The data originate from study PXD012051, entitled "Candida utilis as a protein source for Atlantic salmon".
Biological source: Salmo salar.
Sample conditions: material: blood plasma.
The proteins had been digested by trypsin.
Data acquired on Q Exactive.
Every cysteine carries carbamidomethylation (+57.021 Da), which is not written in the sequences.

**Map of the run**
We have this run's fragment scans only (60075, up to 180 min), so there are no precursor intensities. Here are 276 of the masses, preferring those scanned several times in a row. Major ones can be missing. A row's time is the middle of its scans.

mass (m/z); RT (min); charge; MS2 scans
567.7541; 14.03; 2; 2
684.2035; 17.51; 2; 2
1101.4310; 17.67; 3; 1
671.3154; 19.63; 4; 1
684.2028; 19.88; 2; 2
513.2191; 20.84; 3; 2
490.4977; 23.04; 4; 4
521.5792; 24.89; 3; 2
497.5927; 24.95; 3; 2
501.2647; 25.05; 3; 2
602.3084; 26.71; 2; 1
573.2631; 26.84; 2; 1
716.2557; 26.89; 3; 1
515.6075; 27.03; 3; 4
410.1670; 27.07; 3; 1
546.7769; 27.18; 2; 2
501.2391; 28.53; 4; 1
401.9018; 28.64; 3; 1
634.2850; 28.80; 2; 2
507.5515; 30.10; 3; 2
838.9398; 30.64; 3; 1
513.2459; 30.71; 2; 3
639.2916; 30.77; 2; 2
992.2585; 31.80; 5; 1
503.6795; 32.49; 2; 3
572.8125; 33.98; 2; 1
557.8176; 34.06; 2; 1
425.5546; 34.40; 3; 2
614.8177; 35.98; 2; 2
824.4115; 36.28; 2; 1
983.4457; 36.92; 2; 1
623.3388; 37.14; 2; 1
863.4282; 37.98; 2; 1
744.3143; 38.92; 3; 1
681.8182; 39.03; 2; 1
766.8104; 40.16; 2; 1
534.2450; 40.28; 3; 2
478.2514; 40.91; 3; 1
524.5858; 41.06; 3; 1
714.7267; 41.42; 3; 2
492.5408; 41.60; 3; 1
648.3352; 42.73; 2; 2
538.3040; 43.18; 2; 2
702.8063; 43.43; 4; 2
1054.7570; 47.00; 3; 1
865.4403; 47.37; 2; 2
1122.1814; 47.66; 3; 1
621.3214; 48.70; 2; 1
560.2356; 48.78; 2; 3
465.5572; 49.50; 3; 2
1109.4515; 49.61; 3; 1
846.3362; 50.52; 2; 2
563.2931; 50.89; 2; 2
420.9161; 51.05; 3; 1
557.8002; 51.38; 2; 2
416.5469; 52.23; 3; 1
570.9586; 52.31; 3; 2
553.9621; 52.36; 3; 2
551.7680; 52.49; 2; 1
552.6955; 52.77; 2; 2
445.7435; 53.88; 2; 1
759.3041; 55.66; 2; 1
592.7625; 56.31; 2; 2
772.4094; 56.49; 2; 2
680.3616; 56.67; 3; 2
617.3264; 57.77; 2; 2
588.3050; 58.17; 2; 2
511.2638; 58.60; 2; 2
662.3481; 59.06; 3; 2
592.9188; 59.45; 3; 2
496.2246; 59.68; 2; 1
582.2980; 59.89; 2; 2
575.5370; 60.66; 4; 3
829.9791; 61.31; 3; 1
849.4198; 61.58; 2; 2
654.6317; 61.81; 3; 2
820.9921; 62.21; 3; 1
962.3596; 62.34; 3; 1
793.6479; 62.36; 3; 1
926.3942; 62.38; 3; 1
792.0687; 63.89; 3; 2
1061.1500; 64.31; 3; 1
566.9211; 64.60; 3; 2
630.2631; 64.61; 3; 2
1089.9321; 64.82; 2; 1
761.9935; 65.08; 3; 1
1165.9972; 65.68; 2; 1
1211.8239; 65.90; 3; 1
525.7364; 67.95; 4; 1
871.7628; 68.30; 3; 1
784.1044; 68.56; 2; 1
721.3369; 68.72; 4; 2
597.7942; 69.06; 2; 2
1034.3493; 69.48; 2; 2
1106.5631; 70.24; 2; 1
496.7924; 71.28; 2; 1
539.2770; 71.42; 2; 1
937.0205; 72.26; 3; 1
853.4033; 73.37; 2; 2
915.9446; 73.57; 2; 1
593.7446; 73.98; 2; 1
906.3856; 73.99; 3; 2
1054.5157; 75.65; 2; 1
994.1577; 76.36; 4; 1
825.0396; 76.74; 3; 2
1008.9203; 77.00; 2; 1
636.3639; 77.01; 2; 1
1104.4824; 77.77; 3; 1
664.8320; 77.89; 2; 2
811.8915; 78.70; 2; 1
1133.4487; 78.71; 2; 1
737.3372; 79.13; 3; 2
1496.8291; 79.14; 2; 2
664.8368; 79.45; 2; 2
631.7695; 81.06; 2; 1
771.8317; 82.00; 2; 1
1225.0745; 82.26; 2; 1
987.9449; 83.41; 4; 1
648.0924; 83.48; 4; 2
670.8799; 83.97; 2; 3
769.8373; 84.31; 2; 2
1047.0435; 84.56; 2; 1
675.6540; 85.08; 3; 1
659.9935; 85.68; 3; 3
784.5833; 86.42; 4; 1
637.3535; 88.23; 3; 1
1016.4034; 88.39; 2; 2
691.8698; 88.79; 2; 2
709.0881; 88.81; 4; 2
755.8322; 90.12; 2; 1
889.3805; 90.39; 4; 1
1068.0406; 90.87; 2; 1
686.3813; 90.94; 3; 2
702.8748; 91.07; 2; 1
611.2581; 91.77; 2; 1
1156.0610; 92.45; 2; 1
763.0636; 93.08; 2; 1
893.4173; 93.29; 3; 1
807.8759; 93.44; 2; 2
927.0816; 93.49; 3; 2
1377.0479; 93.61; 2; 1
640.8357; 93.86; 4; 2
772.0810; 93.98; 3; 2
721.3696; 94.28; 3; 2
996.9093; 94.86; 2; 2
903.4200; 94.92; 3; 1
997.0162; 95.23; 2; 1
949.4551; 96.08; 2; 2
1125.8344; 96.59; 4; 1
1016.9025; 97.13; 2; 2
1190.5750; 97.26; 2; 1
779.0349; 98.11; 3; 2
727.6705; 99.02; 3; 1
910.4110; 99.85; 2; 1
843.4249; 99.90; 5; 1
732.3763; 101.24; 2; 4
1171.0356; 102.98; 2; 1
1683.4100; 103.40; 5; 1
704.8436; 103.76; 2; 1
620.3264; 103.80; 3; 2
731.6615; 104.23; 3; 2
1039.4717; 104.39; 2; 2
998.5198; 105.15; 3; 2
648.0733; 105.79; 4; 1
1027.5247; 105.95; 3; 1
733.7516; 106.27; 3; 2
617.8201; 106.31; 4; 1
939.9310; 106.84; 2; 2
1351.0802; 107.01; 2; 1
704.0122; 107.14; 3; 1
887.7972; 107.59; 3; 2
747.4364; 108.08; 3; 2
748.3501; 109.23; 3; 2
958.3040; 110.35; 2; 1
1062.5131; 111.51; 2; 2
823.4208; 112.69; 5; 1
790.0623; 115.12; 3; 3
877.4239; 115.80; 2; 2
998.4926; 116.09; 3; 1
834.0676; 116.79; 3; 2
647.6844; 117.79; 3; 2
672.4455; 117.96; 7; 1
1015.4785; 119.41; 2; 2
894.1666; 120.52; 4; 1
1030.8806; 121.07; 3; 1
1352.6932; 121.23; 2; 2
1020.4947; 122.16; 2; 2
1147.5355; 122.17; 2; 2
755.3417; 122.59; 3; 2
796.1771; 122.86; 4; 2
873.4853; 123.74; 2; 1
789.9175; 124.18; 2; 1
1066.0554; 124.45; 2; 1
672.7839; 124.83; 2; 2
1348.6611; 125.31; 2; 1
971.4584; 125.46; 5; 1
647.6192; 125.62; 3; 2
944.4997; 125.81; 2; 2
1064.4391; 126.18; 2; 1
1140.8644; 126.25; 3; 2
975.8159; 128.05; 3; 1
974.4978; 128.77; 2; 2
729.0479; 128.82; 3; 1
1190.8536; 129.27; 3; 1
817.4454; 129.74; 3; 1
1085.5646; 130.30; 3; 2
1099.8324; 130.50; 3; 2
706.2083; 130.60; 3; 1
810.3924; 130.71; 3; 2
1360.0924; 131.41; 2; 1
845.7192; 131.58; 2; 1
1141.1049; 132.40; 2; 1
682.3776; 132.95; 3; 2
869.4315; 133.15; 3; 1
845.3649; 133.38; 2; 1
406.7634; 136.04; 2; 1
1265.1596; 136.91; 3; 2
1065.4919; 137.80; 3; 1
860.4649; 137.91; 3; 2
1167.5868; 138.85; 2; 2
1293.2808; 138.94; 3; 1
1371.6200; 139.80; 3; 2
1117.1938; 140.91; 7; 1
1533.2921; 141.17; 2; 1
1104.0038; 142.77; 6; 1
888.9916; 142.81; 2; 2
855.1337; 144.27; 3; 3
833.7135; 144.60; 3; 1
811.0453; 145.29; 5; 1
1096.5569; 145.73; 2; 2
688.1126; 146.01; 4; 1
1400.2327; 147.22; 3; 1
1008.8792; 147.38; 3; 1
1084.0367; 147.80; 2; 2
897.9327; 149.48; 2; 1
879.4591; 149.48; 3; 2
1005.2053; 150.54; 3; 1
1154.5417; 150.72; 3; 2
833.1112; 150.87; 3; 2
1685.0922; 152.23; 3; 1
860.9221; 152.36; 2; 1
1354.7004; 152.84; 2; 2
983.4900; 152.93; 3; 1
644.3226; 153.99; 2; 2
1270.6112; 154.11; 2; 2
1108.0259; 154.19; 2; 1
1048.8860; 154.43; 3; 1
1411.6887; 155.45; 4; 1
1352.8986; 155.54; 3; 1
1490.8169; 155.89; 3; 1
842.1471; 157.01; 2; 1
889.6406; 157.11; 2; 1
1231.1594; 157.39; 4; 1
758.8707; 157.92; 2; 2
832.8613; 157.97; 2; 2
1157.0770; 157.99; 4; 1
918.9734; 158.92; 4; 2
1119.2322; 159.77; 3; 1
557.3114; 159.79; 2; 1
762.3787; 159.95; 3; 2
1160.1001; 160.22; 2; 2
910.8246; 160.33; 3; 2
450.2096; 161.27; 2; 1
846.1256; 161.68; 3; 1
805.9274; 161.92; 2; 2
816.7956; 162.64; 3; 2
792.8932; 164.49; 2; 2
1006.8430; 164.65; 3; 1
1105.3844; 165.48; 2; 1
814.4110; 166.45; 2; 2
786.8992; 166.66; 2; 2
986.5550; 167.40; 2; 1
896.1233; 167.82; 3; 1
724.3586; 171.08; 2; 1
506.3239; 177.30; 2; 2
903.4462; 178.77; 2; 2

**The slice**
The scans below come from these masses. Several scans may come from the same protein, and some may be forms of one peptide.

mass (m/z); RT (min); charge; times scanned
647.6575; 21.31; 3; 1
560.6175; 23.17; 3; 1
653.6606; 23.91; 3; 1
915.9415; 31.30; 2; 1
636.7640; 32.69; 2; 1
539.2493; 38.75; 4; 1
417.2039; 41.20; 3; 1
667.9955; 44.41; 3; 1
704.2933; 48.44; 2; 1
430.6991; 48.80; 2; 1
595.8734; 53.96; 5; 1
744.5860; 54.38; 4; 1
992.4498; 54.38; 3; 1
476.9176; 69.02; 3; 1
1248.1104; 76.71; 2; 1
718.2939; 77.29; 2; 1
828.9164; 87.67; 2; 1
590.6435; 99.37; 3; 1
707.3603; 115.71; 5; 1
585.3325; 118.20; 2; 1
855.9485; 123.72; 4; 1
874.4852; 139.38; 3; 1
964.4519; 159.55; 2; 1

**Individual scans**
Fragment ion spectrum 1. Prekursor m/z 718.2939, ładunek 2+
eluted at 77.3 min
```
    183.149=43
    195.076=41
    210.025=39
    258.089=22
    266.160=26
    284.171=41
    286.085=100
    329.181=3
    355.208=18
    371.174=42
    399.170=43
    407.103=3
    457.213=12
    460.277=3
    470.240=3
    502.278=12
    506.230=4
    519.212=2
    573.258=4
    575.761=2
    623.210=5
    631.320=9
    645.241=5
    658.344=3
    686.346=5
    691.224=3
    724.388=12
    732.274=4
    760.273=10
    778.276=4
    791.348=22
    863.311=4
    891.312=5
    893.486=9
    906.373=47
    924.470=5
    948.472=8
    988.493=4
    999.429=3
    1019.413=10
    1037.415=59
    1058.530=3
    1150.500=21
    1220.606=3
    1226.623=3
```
Proposed peptide: [Formyl]-CPLMDCEFAHK, probability 85%
From: Fetuin B (fetub, A0A1S3KK24)
Matched peaks:
a2+ 258.089
y2-H2O+ 266.160
y2+ 284.171
b2+ 286.085
y3+ 355.208
a3+ 371.174
b3+ 399.170
int(MDC) 407.103
int(PLMD) 457.213
y4+ 502.278
y8++ 519.212
y5+ 631.320
b5+ 645.241
y6+ 791.348
y7+ 906.373
y8-H2O+ 1019.413
y8+ 1037.415
y9+ 1150.500

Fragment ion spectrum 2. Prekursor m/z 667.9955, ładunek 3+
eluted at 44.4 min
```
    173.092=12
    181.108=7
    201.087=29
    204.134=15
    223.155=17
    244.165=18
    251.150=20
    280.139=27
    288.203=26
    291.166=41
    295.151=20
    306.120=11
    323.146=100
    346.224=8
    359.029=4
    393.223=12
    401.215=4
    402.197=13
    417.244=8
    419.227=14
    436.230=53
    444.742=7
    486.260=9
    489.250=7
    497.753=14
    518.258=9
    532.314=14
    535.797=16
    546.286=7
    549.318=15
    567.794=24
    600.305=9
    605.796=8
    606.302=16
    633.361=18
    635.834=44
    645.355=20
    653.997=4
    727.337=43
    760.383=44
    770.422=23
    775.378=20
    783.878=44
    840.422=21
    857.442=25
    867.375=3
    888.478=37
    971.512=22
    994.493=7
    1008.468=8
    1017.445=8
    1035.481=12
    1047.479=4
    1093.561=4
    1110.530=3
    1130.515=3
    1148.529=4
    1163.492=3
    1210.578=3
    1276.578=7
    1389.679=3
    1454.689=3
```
Proposed peptide: [Carbamyl]-AAHLLGGETDHSHTLQSGK, probability 85%
From: Fetuin B (fetub, A0A1S3KK24)
Matched peaks:
y2+ 204.134
int(HL-CO) 223.155
int(HL) 251.150
y3+ 291.166
a3+ 295.151
b3+ 323.146
y4-H2O+ 401.215
y4-NH3+ 402.197
y4+ 419.227
b4+ 436.230
y9-NH3++ 489.250
y9++ 497.753
y5+ 532.314
b5+ 549.318
y11++ 605.796
y17+++ 606.302
y6+ 633.361
b7-H2O+ 645.355
y14++ 727.337
y7+ 770.422
y15-NH3++ 775.378
y15++ 783.878
y16++ 840.422
y8+ 857.442
y9+ 994.493
b10+ 1008.468
y11+ 1210.578

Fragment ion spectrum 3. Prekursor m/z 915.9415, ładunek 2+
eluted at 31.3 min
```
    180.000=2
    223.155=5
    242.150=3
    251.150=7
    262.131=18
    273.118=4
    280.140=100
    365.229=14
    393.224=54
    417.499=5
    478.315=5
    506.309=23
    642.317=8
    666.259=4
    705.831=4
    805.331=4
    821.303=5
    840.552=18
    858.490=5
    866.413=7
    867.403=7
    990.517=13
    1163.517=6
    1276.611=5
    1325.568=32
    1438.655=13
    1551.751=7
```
Proposed peptide: AAHLLGGETDHSHTLQSG, probability 90%
From: Fetuin B (fetub, A0A1S3KK24)
Matched peaks:
int(HL-CO) 223.155
int(LQ) 242.150
int(HL) 251.150
b3-H2O+ 262.131
y3-H2O+ 273.118
b3+ 280.140
a4+ 365.229
b4+ 393.224
a5+ 478.315
b5+ 506.309
y6+ 642.317
y8+ 866.413
y13+ 1325.568
y14+ 1438.655
y15+ 1551.751

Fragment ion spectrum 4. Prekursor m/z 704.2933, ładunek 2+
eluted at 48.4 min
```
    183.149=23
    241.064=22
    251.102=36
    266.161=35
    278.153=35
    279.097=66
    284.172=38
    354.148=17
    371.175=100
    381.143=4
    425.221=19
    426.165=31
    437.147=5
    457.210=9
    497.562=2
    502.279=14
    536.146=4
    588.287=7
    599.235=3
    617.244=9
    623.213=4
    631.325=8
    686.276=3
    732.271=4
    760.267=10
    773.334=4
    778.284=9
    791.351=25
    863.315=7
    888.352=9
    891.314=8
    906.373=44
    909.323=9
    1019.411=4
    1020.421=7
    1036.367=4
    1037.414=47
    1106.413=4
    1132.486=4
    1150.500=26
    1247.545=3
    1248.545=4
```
Compared with scan 1, this peptide measures about 28.00 Da lighter. Shared peaks include scan 1's y2+, y4+, y5+, y6+, y7+, y8+ and y9+. Moved by the same mass: scan 1's b3+ to 371.175, b5+ to 617.244.
Proposed peptide: CPLMDCEFAHK, probability 99%
From: Fetuin B (fetub, A0A1S3KK24)
Matched peaks:
y2-H2O+ 266.161
y2+ 284.172
b3+ 371.175
int(CEF) 437.147
int(PLMD) 457.210
y4+ 502.279
int(MDCE) 536.146
b5-H2O+ 599.235
b5+ 617.244
y5+ 631.325
y6-H2O+ 773.334
y6+ 791.351
y7-H2O+ 888.352
y7+ 906.373
y8-H2O+ 1019.411
y8+ 1037.414
b9-H2O+ 1106.413
y9-H2O+ 1132.486
y9+ 1150.500
y10+ 1247.545
y10+ iso1 1248.545

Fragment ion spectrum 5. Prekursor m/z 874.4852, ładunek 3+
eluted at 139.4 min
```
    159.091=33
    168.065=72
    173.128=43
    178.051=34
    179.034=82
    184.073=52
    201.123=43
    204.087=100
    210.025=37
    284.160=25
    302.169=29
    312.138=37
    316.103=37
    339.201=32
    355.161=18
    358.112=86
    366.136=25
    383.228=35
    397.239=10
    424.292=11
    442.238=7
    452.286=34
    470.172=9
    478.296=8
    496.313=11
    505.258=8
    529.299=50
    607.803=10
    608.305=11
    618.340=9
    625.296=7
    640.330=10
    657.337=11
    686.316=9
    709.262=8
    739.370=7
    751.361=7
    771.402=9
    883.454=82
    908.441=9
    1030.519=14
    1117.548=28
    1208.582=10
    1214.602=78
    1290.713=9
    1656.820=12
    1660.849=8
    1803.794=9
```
Proposed peptide: TVTVLPALGLPMTLPSFPEQPVGEK, probability 90%
From: Fetuin B (fetub, A0A1S3KK24)
Matched peaks:
a2+ 173.128
b2+ 201.123
b3-H2O+ 284.160
b3+ 302.169
int(PALG) 339.201
int(PEQ) 355.161
b4-H2O+ 383.228
y8++ 442.238
int(PALGL) 452.286
b5-H2O+ 496.313
y5+ 529.299
y11++ 607.803
int(PEQPVG) 608.305
y6-NH3+ 640.330
int(PSFPEQ) 686.316
y14-H2O++ 771.402
y8+ 883.454
y9+ 1030.519
y10+ 1117.548
y11+ 1214.602
y15+ 1656.820

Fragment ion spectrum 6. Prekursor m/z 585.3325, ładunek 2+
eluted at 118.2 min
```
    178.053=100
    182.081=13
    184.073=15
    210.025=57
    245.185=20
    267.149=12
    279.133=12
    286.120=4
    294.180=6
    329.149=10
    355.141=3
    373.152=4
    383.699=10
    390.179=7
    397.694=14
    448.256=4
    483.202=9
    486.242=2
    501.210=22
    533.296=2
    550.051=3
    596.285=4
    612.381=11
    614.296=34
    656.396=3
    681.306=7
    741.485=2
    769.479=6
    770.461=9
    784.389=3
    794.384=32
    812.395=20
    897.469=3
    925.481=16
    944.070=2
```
Proposed peptide: IPGMSQPTILL, probability 80%
From: Fetuin B (fetub, A0A1S3KK24), if the peptide is right
Matched peaks:
y2+ 245.185
int(PGM) 286.120
int(PGMS) 373.152
b5+ 486.242
int(PGMSQ) 501.210
b6-H2O+ 596.285
b6+ 614.296
b8-H2O+ 794.384
b8+ 812.395
b9+ 925.481

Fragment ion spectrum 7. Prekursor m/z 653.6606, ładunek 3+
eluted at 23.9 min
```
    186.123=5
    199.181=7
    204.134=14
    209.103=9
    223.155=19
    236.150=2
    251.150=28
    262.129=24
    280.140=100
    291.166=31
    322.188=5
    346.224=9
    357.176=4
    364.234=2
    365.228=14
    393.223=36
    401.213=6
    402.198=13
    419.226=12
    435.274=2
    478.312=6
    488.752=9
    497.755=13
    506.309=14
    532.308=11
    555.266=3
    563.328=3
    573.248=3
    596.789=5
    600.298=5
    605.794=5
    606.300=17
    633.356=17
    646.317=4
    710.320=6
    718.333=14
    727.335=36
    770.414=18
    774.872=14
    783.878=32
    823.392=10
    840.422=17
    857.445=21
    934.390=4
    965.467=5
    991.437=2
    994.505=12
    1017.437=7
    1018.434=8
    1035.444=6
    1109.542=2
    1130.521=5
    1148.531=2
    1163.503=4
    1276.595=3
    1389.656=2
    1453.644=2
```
Against scan 2, the neutral mass is about 43.00 Da lighter. Recurring here: scan 2's y8+, y9+, y9++, y11++, y14++, y15++, y16++ and y17+++. Shifted by that mass: that scan's b3+ to 280.140, b4+ to 393.223, b5+ to 506.309, b10+ to 965.467.
Proposed peptide: AAHLLGGETDHSHTLQSGK, probability 99%
From: Fetuin B (fetub, A0A1S3KK24)
Matched peaks:
y2-H2O+ 186.123
y2+ 204.134
int(AH) 209.103
int(HL-CO) 223.155
int(HL) 251.150
b3-H2O+ 262.129
b3+ 280.140
y3+ 291.166
int(AHL) 322.188
int(LGGE) 357.176
int(HLL) 364.234
a4+ 365.228
b4+ 393.223
y4-H2O+ 401.213
y4-NH3+ 402.198
y4+ 419.226
int(AHLL) 435.274
a5+ 478.312
y9-H2O++ 488.752
y9++ 497.755
b5+ 506.309
y5+ 532.308
y10++ 555.266
b6+ 563.328
y11-H2O++ 596.789
y11++ 605.794
y17+++ 606.300
y6+ 633.356
y14-H2O++ 718.333
y14++ 727.335
y7+ 770.414
y15-H2O++ 774.872
y15++ 783.878
y16++ 840.422
y8+ 857.445
b10+ 965.467
y9+ 994.505
y10+ 1109.542

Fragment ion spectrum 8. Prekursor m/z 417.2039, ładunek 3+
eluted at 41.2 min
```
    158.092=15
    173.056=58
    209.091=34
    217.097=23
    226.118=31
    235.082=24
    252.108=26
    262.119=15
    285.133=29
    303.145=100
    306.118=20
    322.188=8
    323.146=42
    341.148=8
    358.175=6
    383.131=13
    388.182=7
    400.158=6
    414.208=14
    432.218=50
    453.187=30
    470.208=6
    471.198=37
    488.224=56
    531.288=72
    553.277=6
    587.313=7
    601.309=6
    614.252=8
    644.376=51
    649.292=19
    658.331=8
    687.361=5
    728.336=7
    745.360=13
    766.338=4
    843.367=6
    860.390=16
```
Proposed peptide: FNKDSGLANHF, probability 99%
From: Fetuin B (fetub, A0A1S3KK24)
Matched peaks:
b2+ 262.119
y2-H2O+ 285.133
y2+ 303.145
int(ANH) 323.146
int(KDSG) 388.182
y3-NH3+ 400.158
y4-NH3+ 471.198
y4+ 488.224
y5+ 601.309
b6+ 649.292
y6+ 658.331
y7-NH3+ 728.336
y7+ 745.360
y8-NH3+ 843.367
y8+ 860.390

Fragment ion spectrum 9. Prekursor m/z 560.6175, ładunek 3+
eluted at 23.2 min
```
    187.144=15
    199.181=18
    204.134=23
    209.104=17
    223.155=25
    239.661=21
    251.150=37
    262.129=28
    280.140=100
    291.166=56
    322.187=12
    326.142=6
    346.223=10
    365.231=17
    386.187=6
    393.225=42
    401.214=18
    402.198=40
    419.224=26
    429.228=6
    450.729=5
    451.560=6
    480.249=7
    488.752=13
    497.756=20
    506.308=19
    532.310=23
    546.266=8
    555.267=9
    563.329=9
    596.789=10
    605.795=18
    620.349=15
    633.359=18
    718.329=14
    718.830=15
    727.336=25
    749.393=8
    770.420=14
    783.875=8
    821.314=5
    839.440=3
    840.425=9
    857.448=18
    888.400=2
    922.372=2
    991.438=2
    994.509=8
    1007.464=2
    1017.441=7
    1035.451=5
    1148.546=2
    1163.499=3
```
Relative to scan 7, this peptide measures about 279.13 Da lighter. Recurring here: scan 7's y7+, y8+, y9+, y9++, y10++, y11++, y14++ and y15++.
Proposed peptide: LLGGETDHSHTLQSGK, probability 99%
From: Fetuin B (fetub, A0A1S3KK24)
Matched peaks:
a2+ 199.181
y2+ 204.134
y3+ 291.166
y4-H2O+ 401.214
y4-NH3+ 402.198
y4+ 419.224
y8++ 429.228
y9-H2O++ 488.752
y9++ 497.756
y5+ 532.310
y10-H2O++ 546.266
y10++ 555.267
y11-H2O++ 596.789
y11++ 605.795
y6+ 633.359
y14-H2O++ 718.329
y14-NH3++ 718.830
y14++ 727.336
y7+ 770.420
y15++ 783.875
y8-H2O+ 839.440
y8-NH3+ 840.425
y8+ 857.448
y9+ 994.509
b11+ 1148.546

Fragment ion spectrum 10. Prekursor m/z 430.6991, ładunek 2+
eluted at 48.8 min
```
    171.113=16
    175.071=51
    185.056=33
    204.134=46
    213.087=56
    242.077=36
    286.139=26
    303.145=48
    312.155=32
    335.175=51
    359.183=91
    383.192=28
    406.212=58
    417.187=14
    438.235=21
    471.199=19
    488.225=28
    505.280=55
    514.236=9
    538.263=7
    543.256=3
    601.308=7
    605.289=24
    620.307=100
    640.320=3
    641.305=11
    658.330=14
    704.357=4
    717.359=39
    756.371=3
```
Against scan 8, the neutral mass is about 389.21 Da lighter. The peaks in common include that scan's y2+, y4+, y5+ and y6+.
Proposed peptide: DSGLANHF, probability 99%
From: Fetuin B (fetub, A0A1S3KK24)
Matched peaks:
a2+ 175.071
b2-H2O+ 185.056
b3-H2O+ 242.077
y2+ 303.145
y3+ 417.187
y4-NH3+ 471.199
y4+ 488.225
y5+ 601.308
y6-NH3+ 641.305
y6+ 658.330

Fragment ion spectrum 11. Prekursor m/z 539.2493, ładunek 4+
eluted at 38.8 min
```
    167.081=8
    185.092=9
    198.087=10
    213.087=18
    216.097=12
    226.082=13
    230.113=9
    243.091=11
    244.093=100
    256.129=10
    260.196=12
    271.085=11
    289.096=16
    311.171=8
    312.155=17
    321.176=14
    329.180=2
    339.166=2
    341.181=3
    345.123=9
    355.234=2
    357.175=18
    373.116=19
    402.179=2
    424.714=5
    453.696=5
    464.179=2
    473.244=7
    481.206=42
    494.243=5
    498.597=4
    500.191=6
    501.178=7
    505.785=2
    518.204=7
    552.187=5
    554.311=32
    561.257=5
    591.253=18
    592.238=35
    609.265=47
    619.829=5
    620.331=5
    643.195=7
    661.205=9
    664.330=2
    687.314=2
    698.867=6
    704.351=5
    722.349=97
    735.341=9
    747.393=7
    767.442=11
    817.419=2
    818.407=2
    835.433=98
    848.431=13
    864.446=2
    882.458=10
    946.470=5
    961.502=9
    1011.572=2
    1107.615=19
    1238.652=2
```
Proposed peptide: QCPDCPSAMPKDHQEILK, probability 99%
From: Fetuin B (fetub, A0A1S3KK24)
Matched peaks:
y2+ 260.196
b2-H2O+ 271.085
b2+ 289.096
y13+++ 498.597
b4+ 501.178
y8++ 505.785
y9++ 554.311
y10++ 619.829
y10++ iso1 620.331
b5-H2O+ 643.195
b5+ 661.205
y12++ 698.867
y13++ 747.393
y6+ 767.442
y14-H2O++ 818.407
y7+ 882.458
y9+ 1107.615
y10+ 1238.652

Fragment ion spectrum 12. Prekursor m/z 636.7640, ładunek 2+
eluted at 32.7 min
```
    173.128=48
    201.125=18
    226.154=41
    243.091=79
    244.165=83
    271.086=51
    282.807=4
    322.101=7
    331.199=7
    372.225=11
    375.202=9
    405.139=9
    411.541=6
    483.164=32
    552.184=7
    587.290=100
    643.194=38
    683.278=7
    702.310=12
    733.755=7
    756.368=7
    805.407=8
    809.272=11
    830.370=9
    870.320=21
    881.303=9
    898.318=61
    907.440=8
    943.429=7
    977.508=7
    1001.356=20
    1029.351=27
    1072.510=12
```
Proposed peptide: no confident match

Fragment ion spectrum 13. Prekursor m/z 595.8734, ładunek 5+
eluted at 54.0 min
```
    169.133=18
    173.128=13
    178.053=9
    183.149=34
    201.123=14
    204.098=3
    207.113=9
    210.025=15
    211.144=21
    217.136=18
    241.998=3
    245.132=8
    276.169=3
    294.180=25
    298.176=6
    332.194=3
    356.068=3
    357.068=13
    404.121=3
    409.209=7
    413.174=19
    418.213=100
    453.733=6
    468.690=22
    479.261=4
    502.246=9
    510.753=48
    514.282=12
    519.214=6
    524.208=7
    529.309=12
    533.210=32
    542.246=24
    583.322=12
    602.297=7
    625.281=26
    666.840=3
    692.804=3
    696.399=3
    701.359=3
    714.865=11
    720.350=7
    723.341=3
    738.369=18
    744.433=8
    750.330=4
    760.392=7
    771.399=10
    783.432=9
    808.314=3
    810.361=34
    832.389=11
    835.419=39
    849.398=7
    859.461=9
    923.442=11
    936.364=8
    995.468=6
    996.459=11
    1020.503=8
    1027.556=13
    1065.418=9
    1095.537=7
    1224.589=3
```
Proposed peptide: GSHSHGMGGQEIVTVNCEVFEN[Deamidated]ENSKK, probability 40% / GSHSHGMGGQEIVTVNCEVFENEN[Deamidated]SKK, probability 40%
Same sequence; the site is what is uncertain.
From: Fetuin B (fetub, A0A1S3KK24)
Matched peaks for the leading candidate:
b10++ 468.690
b11-H2O++ 524.208
b11++ 533.210
y11++ 692.804
y6+ 720.350
y18+++ 723.341
b9+ 808.314
y7+ 849.398
b10+ 936.364
y8+ 996.459
b11+ 1065.418
y9+ 1095.537
y10+ 1224.589

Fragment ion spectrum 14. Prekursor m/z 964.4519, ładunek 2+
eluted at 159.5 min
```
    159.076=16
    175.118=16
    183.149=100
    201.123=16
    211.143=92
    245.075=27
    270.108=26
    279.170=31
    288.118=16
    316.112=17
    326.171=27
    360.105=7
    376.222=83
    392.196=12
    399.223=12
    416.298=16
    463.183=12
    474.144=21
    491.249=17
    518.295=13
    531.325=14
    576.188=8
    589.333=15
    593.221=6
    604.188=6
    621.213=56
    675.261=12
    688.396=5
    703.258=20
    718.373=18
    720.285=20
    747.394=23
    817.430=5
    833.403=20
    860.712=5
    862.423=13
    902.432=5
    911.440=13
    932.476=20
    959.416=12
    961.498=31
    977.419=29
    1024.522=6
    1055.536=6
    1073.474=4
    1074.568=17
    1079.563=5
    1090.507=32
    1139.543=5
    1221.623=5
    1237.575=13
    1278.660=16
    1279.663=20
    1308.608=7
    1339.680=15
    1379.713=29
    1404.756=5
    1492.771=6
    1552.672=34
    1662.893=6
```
Proposed peptide: DEDNFVKELFAEDPLF, probability 99%
From: Fetuin B (fetub, A0A1S3KK24)
Matched peaks:
b2+ 245.075
y2+ 279.170
int(AED) 316.112
int(DPL) 326.171
b3+ 360.105
y3+ 376.222
int(FAED) 463.183
b4+ 474.144
y4+ 491.249
int(KELF) 518.295
a5+ 593.221
b5-NH3+ 604.188
b5+ 621.213
b6-NH3+ 703.258
b6+ 720.285
y14-H2O++ 833.403
b8-H2O+ 959.416
b8+ 977.419
b9-NH3+ 1073.474
b9+ 1090.507
b10+ 1237.575
b11+ 1308.608
b13+ 1552.672

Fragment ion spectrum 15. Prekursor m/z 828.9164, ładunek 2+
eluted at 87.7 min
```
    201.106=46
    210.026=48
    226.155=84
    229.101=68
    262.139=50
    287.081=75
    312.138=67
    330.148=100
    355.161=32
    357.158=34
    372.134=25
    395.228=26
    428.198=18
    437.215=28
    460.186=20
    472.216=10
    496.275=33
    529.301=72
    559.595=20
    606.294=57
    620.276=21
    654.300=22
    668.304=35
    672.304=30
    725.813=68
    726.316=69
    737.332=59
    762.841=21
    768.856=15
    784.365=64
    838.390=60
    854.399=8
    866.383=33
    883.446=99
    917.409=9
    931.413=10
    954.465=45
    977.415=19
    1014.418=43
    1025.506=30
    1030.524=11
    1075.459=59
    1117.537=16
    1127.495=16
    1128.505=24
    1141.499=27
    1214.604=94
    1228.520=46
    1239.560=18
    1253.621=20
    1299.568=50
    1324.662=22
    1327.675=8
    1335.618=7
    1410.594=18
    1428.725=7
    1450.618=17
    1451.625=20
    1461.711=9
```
Compared with scan 5, the neutral mass is about 964.62 Da lighter. The peaks in common include scan 5's y5+, y8+, y9+, y10+ and y11+.
Proposed peptide: PMTLPSFPEQPVGEK, probability 99%
From: Fetuin B (fetub, A0A1S3KK24)
Matched peaks:
a2+ 201.106
b2+ 229.101
b3-H2O+ 312.138
b3+ 330.148
int(PEQ) 355.161
y5+ 529.301
y8+ 883.446
y9+ 1030.524
y10+ 1117.537
y11+ 1214.604
b12+ 1324.662
y12+ 1327.675
y13+ 1428.725

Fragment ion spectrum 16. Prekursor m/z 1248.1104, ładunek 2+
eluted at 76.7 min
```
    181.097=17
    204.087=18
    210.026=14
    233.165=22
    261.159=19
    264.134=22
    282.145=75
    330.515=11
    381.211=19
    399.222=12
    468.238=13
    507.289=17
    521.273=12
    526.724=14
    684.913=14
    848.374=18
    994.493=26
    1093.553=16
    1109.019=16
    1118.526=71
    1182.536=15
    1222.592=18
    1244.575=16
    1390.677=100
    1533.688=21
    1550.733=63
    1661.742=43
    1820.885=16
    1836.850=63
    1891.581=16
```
Proposed peptide: LFPTTVSAQCPAEVKDEDNFVK, probability 90%
From: Fetuin B (fetub, A0A1S3KK24)
Matched peaks:
a2+ 233.165
b2+ 261.159
int(PTTV) 399.222
y4+ 507.289
y7-H2O+ 848.374
y8+ 994.493
y9+ 1093.553
y20-H2O++ 1109.019
y10+ 1222.592
y12+ 1390.677
y13-NH3+ 1533.688
y13+ 1550.733
y14-NH3+ 1661.742
y16+ 1836.850

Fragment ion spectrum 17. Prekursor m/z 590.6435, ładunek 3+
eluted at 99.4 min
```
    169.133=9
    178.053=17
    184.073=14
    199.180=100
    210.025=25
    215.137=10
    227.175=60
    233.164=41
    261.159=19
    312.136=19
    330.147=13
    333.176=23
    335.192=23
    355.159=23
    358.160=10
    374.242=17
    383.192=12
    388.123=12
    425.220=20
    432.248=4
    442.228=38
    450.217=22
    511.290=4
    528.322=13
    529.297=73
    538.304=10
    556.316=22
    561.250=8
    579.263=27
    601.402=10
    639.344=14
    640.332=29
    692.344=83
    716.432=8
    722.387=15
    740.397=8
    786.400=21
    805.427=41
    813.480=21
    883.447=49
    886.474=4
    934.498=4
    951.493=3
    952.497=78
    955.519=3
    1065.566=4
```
Compared with scan 5, this peptide measures about 851.53 Da lighter. Shared peaks include scan 5's y5+, y8+ and y8++.
Proposed peptide: LPMTLPSFPEQPVGEK, probability 90%
From: Fetuin B (fetub, A0A1S3KK24)
Matched peaks:
int(PMT-H2O) 312.136
int(PMT) 330.147
y3+ 333.176
int(PEQ) 355.159
int(PVGE) 383.192
b4-H2O+ 425.220
y4+ 432.248
y8++ 442.228
y5-H2O+ 511.290
a5+ 528.322
y5+ 529.297
b5-H2O+ 538.304
b5+ 556.316
y6-H2O+ 639.344
y6-NH3+ 640.332
b7-H2O+ 722.387
b7+ 740.397
y7+ 786.400
y8+ 883.447

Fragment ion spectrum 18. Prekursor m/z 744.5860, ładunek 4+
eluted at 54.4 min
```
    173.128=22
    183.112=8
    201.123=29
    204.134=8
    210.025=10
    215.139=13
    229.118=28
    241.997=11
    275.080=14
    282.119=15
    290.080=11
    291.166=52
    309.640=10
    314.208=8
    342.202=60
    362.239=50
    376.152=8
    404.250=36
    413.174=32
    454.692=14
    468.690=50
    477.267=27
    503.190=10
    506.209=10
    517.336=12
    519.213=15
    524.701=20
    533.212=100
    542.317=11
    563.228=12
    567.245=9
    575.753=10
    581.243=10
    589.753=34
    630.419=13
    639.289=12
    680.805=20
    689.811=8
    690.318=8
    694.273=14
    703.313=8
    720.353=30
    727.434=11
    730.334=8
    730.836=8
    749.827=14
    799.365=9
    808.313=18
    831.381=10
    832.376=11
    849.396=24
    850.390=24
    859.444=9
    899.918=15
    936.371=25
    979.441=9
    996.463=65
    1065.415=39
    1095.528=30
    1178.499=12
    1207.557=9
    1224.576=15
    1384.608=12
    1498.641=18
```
Proposed peptide: GSHSHGMGGQEIVTVNCEVFENEN[Deamidated]SKK, probability 95%
From: Fetuin B (fetub, A0A1S3KK24)
Matched peaks:
int(VT-CO) 173.128
int(VT-H2O) 183.112
int(VT) 201.123
int(EV) 229.118
int(NC) 275.080
b3+ 282.119
int(CE) 290.080
int(IVT) 314.208
int(EIV) 342.202
y3+ 362.239
b8++ 376.152
b10++ 468.690
y4+ 477.267
int(VNCE) 503.190
b5+ 506.209
b11-NH3++ 524.701
b11++ 533.212
b6+ 563.228
b12-NH3++ 581.243
b12++ 589.753
b13++ 639.289
b14-H2O++ 680.805
b14++ 689.811
b14++ iso1 690.318
b7+ 694.273
y6+ 720.353
b15-H2O++ 730.334
b15-NH3++ 730.836
y12++ 749.827
y13++ 799.365
b9+ 808.313
y7-H2O+ 831.381
y7-NH3+ 832.376
y7+ 849.396
b10+ 936.371
y8-NH3+ 979.441
y8+ 996.463
b11+ 1065.415
y9+ 1095.528
b12+ 1178.499
y10-NH3+ 1207.557
y10+ 1224.576
y11+ 1384.608
y12+ 1498.641

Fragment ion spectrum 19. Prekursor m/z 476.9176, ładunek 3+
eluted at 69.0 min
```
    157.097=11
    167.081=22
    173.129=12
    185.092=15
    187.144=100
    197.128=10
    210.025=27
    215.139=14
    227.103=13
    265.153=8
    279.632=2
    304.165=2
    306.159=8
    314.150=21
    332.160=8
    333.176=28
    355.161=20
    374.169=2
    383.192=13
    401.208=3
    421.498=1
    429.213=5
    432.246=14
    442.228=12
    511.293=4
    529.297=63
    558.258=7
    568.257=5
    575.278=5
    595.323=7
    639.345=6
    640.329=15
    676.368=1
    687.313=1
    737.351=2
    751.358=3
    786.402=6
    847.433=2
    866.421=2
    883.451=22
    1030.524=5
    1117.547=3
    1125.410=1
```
Compared with scan 15, the neutral mass is about 228.09 Da lighter. Shared peaks include that scan's y5+, y8+, y9+ and y10+.
Proposed peptide: TLPSFPEQPVGEK, probability 99%
From: Fetuin B (fetub, A0A1S3KK24)
Matched peaks:
int(VG) 157.097
int(PS-H2O) 167.081
int(PS) 185.092
a2+ 187.144
b2-H2O+ 197.128
b2+ 215.139
int(PE) 227.103
y5++ 265.153
int(PSF-H2O) 314.150
int(PSF) 332.160
y3+ 333.176
int(PEQ) 355.161
int(FPE) 374.169
int(PVGE) 383.192
int(PSFP) 429.213
y4+ 432.246
y8++ 442.228
y5-H2O+ 511.293
y5+ 529.297
int(PSFPE) 558.258
y6-H2O+ 639.345
y6-NH3+ 640.329
y7+ 786.402
y8-NH3+ 866.421
y8+ 883.451
y9+ 1030.524
y10+ 1117.547

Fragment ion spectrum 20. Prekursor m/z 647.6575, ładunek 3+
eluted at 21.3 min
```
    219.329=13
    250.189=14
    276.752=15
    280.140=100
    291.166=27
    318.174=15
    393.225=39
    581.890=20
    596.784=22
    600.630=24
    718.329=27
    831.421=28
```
Proposed peptide: AAHLLGGETD[Dehydrated]HSHTLQSGK, probability 20% / AAHLLGGETDHSHT[Dehydrated]LQSGK, probability 5% / AAHLLGGET[Dehydrated]DHSHTLQSGK, probability 5%
Same sequence; the site is what is uncertain.
From: Fetuin B (fetub, A0A1S3KK24), if the peptide is right
Matched peaks for the leading candidate:
b3+ 280.140
y3+ 291.166
b4+ 393.225
y11++ 596.784
y14++ 718.329
y16++ 831.421

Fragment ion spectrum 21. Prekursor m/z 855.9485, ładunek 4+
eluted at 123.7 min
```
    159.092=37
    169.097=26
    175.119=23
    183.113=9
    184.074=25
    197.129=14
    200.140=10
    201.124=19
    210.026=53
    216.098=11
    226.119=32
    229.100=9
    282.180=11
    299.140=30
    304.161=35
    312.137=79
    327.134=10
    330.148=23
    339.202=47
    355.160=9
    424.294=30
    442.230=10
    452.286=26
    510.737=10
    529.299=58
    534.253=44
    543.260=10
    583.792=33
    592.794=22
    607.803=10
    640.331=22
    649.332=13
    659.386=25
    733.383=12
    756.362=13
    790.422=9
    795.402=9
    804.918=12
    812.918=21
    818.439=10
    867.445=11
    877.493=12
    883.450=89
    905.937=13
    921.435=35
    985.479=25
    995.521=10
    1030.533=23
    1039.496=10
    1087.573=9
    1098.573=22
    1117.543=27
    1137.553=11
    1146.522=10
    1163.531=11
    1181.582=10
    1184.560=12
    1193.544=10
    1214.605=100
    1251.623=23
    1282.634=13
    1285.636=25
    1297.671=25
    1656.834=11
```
Proposed peptide: not identified

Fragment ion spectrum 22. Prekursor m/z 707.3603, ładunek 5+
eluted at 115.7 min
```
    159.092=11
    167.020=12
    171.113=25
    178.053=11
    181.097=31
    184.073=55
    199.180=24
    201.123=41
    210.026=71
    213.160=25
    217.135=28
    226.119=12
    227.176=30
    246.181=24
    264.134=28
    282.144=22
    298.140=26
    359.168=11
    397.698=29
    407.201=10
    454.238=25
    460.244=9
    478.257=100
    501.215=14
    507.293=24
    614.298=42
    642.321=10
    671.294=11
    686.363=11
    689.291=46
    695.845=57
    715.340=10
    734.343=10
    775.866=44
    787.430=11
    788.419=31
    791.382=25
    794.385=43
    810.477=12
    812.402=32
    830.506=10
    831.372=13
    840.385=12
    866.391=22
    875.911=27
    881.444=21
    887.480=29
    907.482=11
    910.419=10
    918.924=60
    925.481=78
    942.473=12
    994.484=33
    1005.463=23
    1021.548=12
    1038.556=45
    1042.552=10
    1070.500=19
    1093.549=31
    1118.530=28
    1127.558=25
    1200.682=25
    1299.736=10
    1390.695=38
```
Relative to scan 16, the neutral mass is about 1037.56 Da heavier. Shared peaks include that scan's y4+, y8+, y9+ and y12+.
Proposed peptide: IPGMSQPTILLFPTTVSAQCPAEVKDEDNFVK, probability 90%
From: Fetuin B (fetub, A0A1S3KK24)
Matched peaks:
y2+ 246.181
int(PAE) 298.140
int(PGMSQ) 501.215
y4+ 507.293
b6+ 614.298
y12++ 695.845
y6-NH3+ 734.343
y13++ 775.866
b8-H2O+ 794.385
b8+ 812.402
y14-NH3++ 831.372
y7+ 866.391
b9-H2O+ 907.482
y16-NH3++ 910.419
y16++ 918.924
b9+ 925.481
y8+ 994.484
b10-NH3+ 1021.548
b10+ 1038.556
y9+ 1093.549
y12+ 1390.695

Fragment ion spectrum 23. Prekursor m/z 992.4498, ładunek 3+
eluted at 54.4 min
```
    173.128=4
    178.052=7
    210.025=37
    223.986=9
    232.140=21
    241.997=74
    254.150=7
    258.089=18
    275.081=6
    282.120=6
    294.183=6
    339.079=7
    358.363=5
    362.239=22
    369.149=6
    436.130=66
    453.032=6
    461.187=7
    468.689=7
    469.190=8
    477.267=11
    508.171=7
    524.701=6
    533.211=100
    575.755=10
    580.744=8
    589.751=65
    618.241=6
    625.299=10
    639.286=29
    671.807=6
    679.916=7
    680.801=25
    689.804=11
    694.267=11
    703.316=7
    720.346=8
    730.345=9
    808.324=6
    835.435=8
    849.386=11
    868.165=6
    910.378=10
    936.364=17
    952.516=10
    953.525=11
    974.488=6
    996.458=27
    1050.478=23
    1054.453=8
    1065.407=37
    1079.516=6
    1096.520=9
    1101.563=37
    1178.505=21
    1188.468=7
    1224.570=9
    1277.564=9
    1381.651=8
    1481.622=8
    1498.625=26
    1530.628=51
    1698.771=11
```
Same neutral mass as scan 18, at another charge and at about the same time. Recurring here: that scan's b14++, y3+, y4+, y6+, y7+, y8+, y10+ and y12+.
Proposed peptide: GSHSHGMGGQEIVTVNCEVFENEN[Deamidated]SKK, probability 95%
From: Fetuin B (fetub, A0A1S3KK24)
Matched peaks:
int(NC) 275.081
b3+ 282.120
y3+ 362.239
b4+ 369.149
b10++ 468.689
b10++ iso1 469.190
y4+ 477.267
b11-NH3++ 524.701
b11++ 533.211
b12-H2O++ 580.744
b12++ 589.751
b13++ 639.286
b14-H2O++ 680.801
b14++ 689.804
b7+ 694.267
y6-NH3+ 703.316
y6+ 720.346
b15-H2O++ 730.345
b9+ 808.324
y7+ 849.386
b10+ 936.364
y8+ 996.458
b11+ 1065.407
b12+ 1178.505
y10+ 1224.570
b13+ 1277.564
y12-NH3+ 1481.622
y12+ 1498.625
y14+ 1698.771

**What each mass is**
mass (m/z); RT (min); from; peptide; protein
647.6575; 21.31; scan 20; AAHLLGGETD[Dehydrated]HSHTLQSGK (only a guess); fetub, if the peptide is right
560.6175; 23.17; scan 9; LLGGETDHSHTLQSGK; fetub
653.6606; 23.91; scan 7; AAHLLGGETDHSHTLQSGK; fetub
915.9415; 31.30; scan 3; AAHLLGGETDHSHTLQSG; fetub
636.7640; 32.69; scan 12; unknown; -
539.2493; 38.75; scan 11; QCPDCPSAMPKDHQEILK; fetub
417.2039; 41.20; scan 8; FNKDSGLANHF; fetub
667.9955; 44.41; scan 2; [Carbamyl]-AAHLLGGETDHSHTLQSGK; fetub
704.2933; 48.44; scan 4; CPLMDCEFAHK; fetub
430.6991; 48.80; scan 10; DSGLANHF; fetub
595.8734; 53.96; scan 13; GSHSHGMGGQEIVTVNCEVFEN[Deamidated]ENSKK (site uncertain); fetub
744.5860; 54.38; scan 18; GSHSHGMGGQEIVTVNCEVFENEN[Deamidated]SKK; fetub
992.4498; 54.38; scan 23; GSHSHGMGGQEIVTVNCEVFENEN[Deamidated]SKK; fetub
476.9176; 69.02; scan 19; TLPSFPEQPVGEK; fetub
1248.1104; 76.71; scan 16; LFPTTVSAQCPAEVKDEDNFVK; fetub
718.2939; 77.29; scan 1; [Formyl]-CPLMDCEFAHK; fetub
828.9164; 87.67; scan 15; PMTLPSFPEQPVGEK; fetub
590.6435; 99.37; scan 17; LPMTLPSFPEQPVGEK; fetub
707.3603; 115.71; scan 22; IPGMSQPTILLFPTTVSAQCPAEVKDEDNFVK; fetub
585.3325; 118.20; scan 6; IPGMSQPTILL (uncertain); fetub, if the peptide is right
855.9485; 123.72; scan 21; unknown; -
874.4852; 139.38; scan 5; TVTVLPALGLPMTLPSFPEQPVGEK; fetub
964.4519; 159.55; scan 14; DEDNFVKELFAEDPLF; fetub

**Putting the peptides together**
- Scans 1, 2, 3, 4, 5, 7, 8, 9, 10, 11, 13, 14, 15, 16, 17, 18, 19, 22 and 23: 15 peptides of Fetuin B (fetub, A0A1S3KK24). These scans cover residues 144-161, 170-180, 221-231, 236-262, 265-283, 435-459 and 471-511 of its 515 residues. Scans 6 and 20 may belong here too.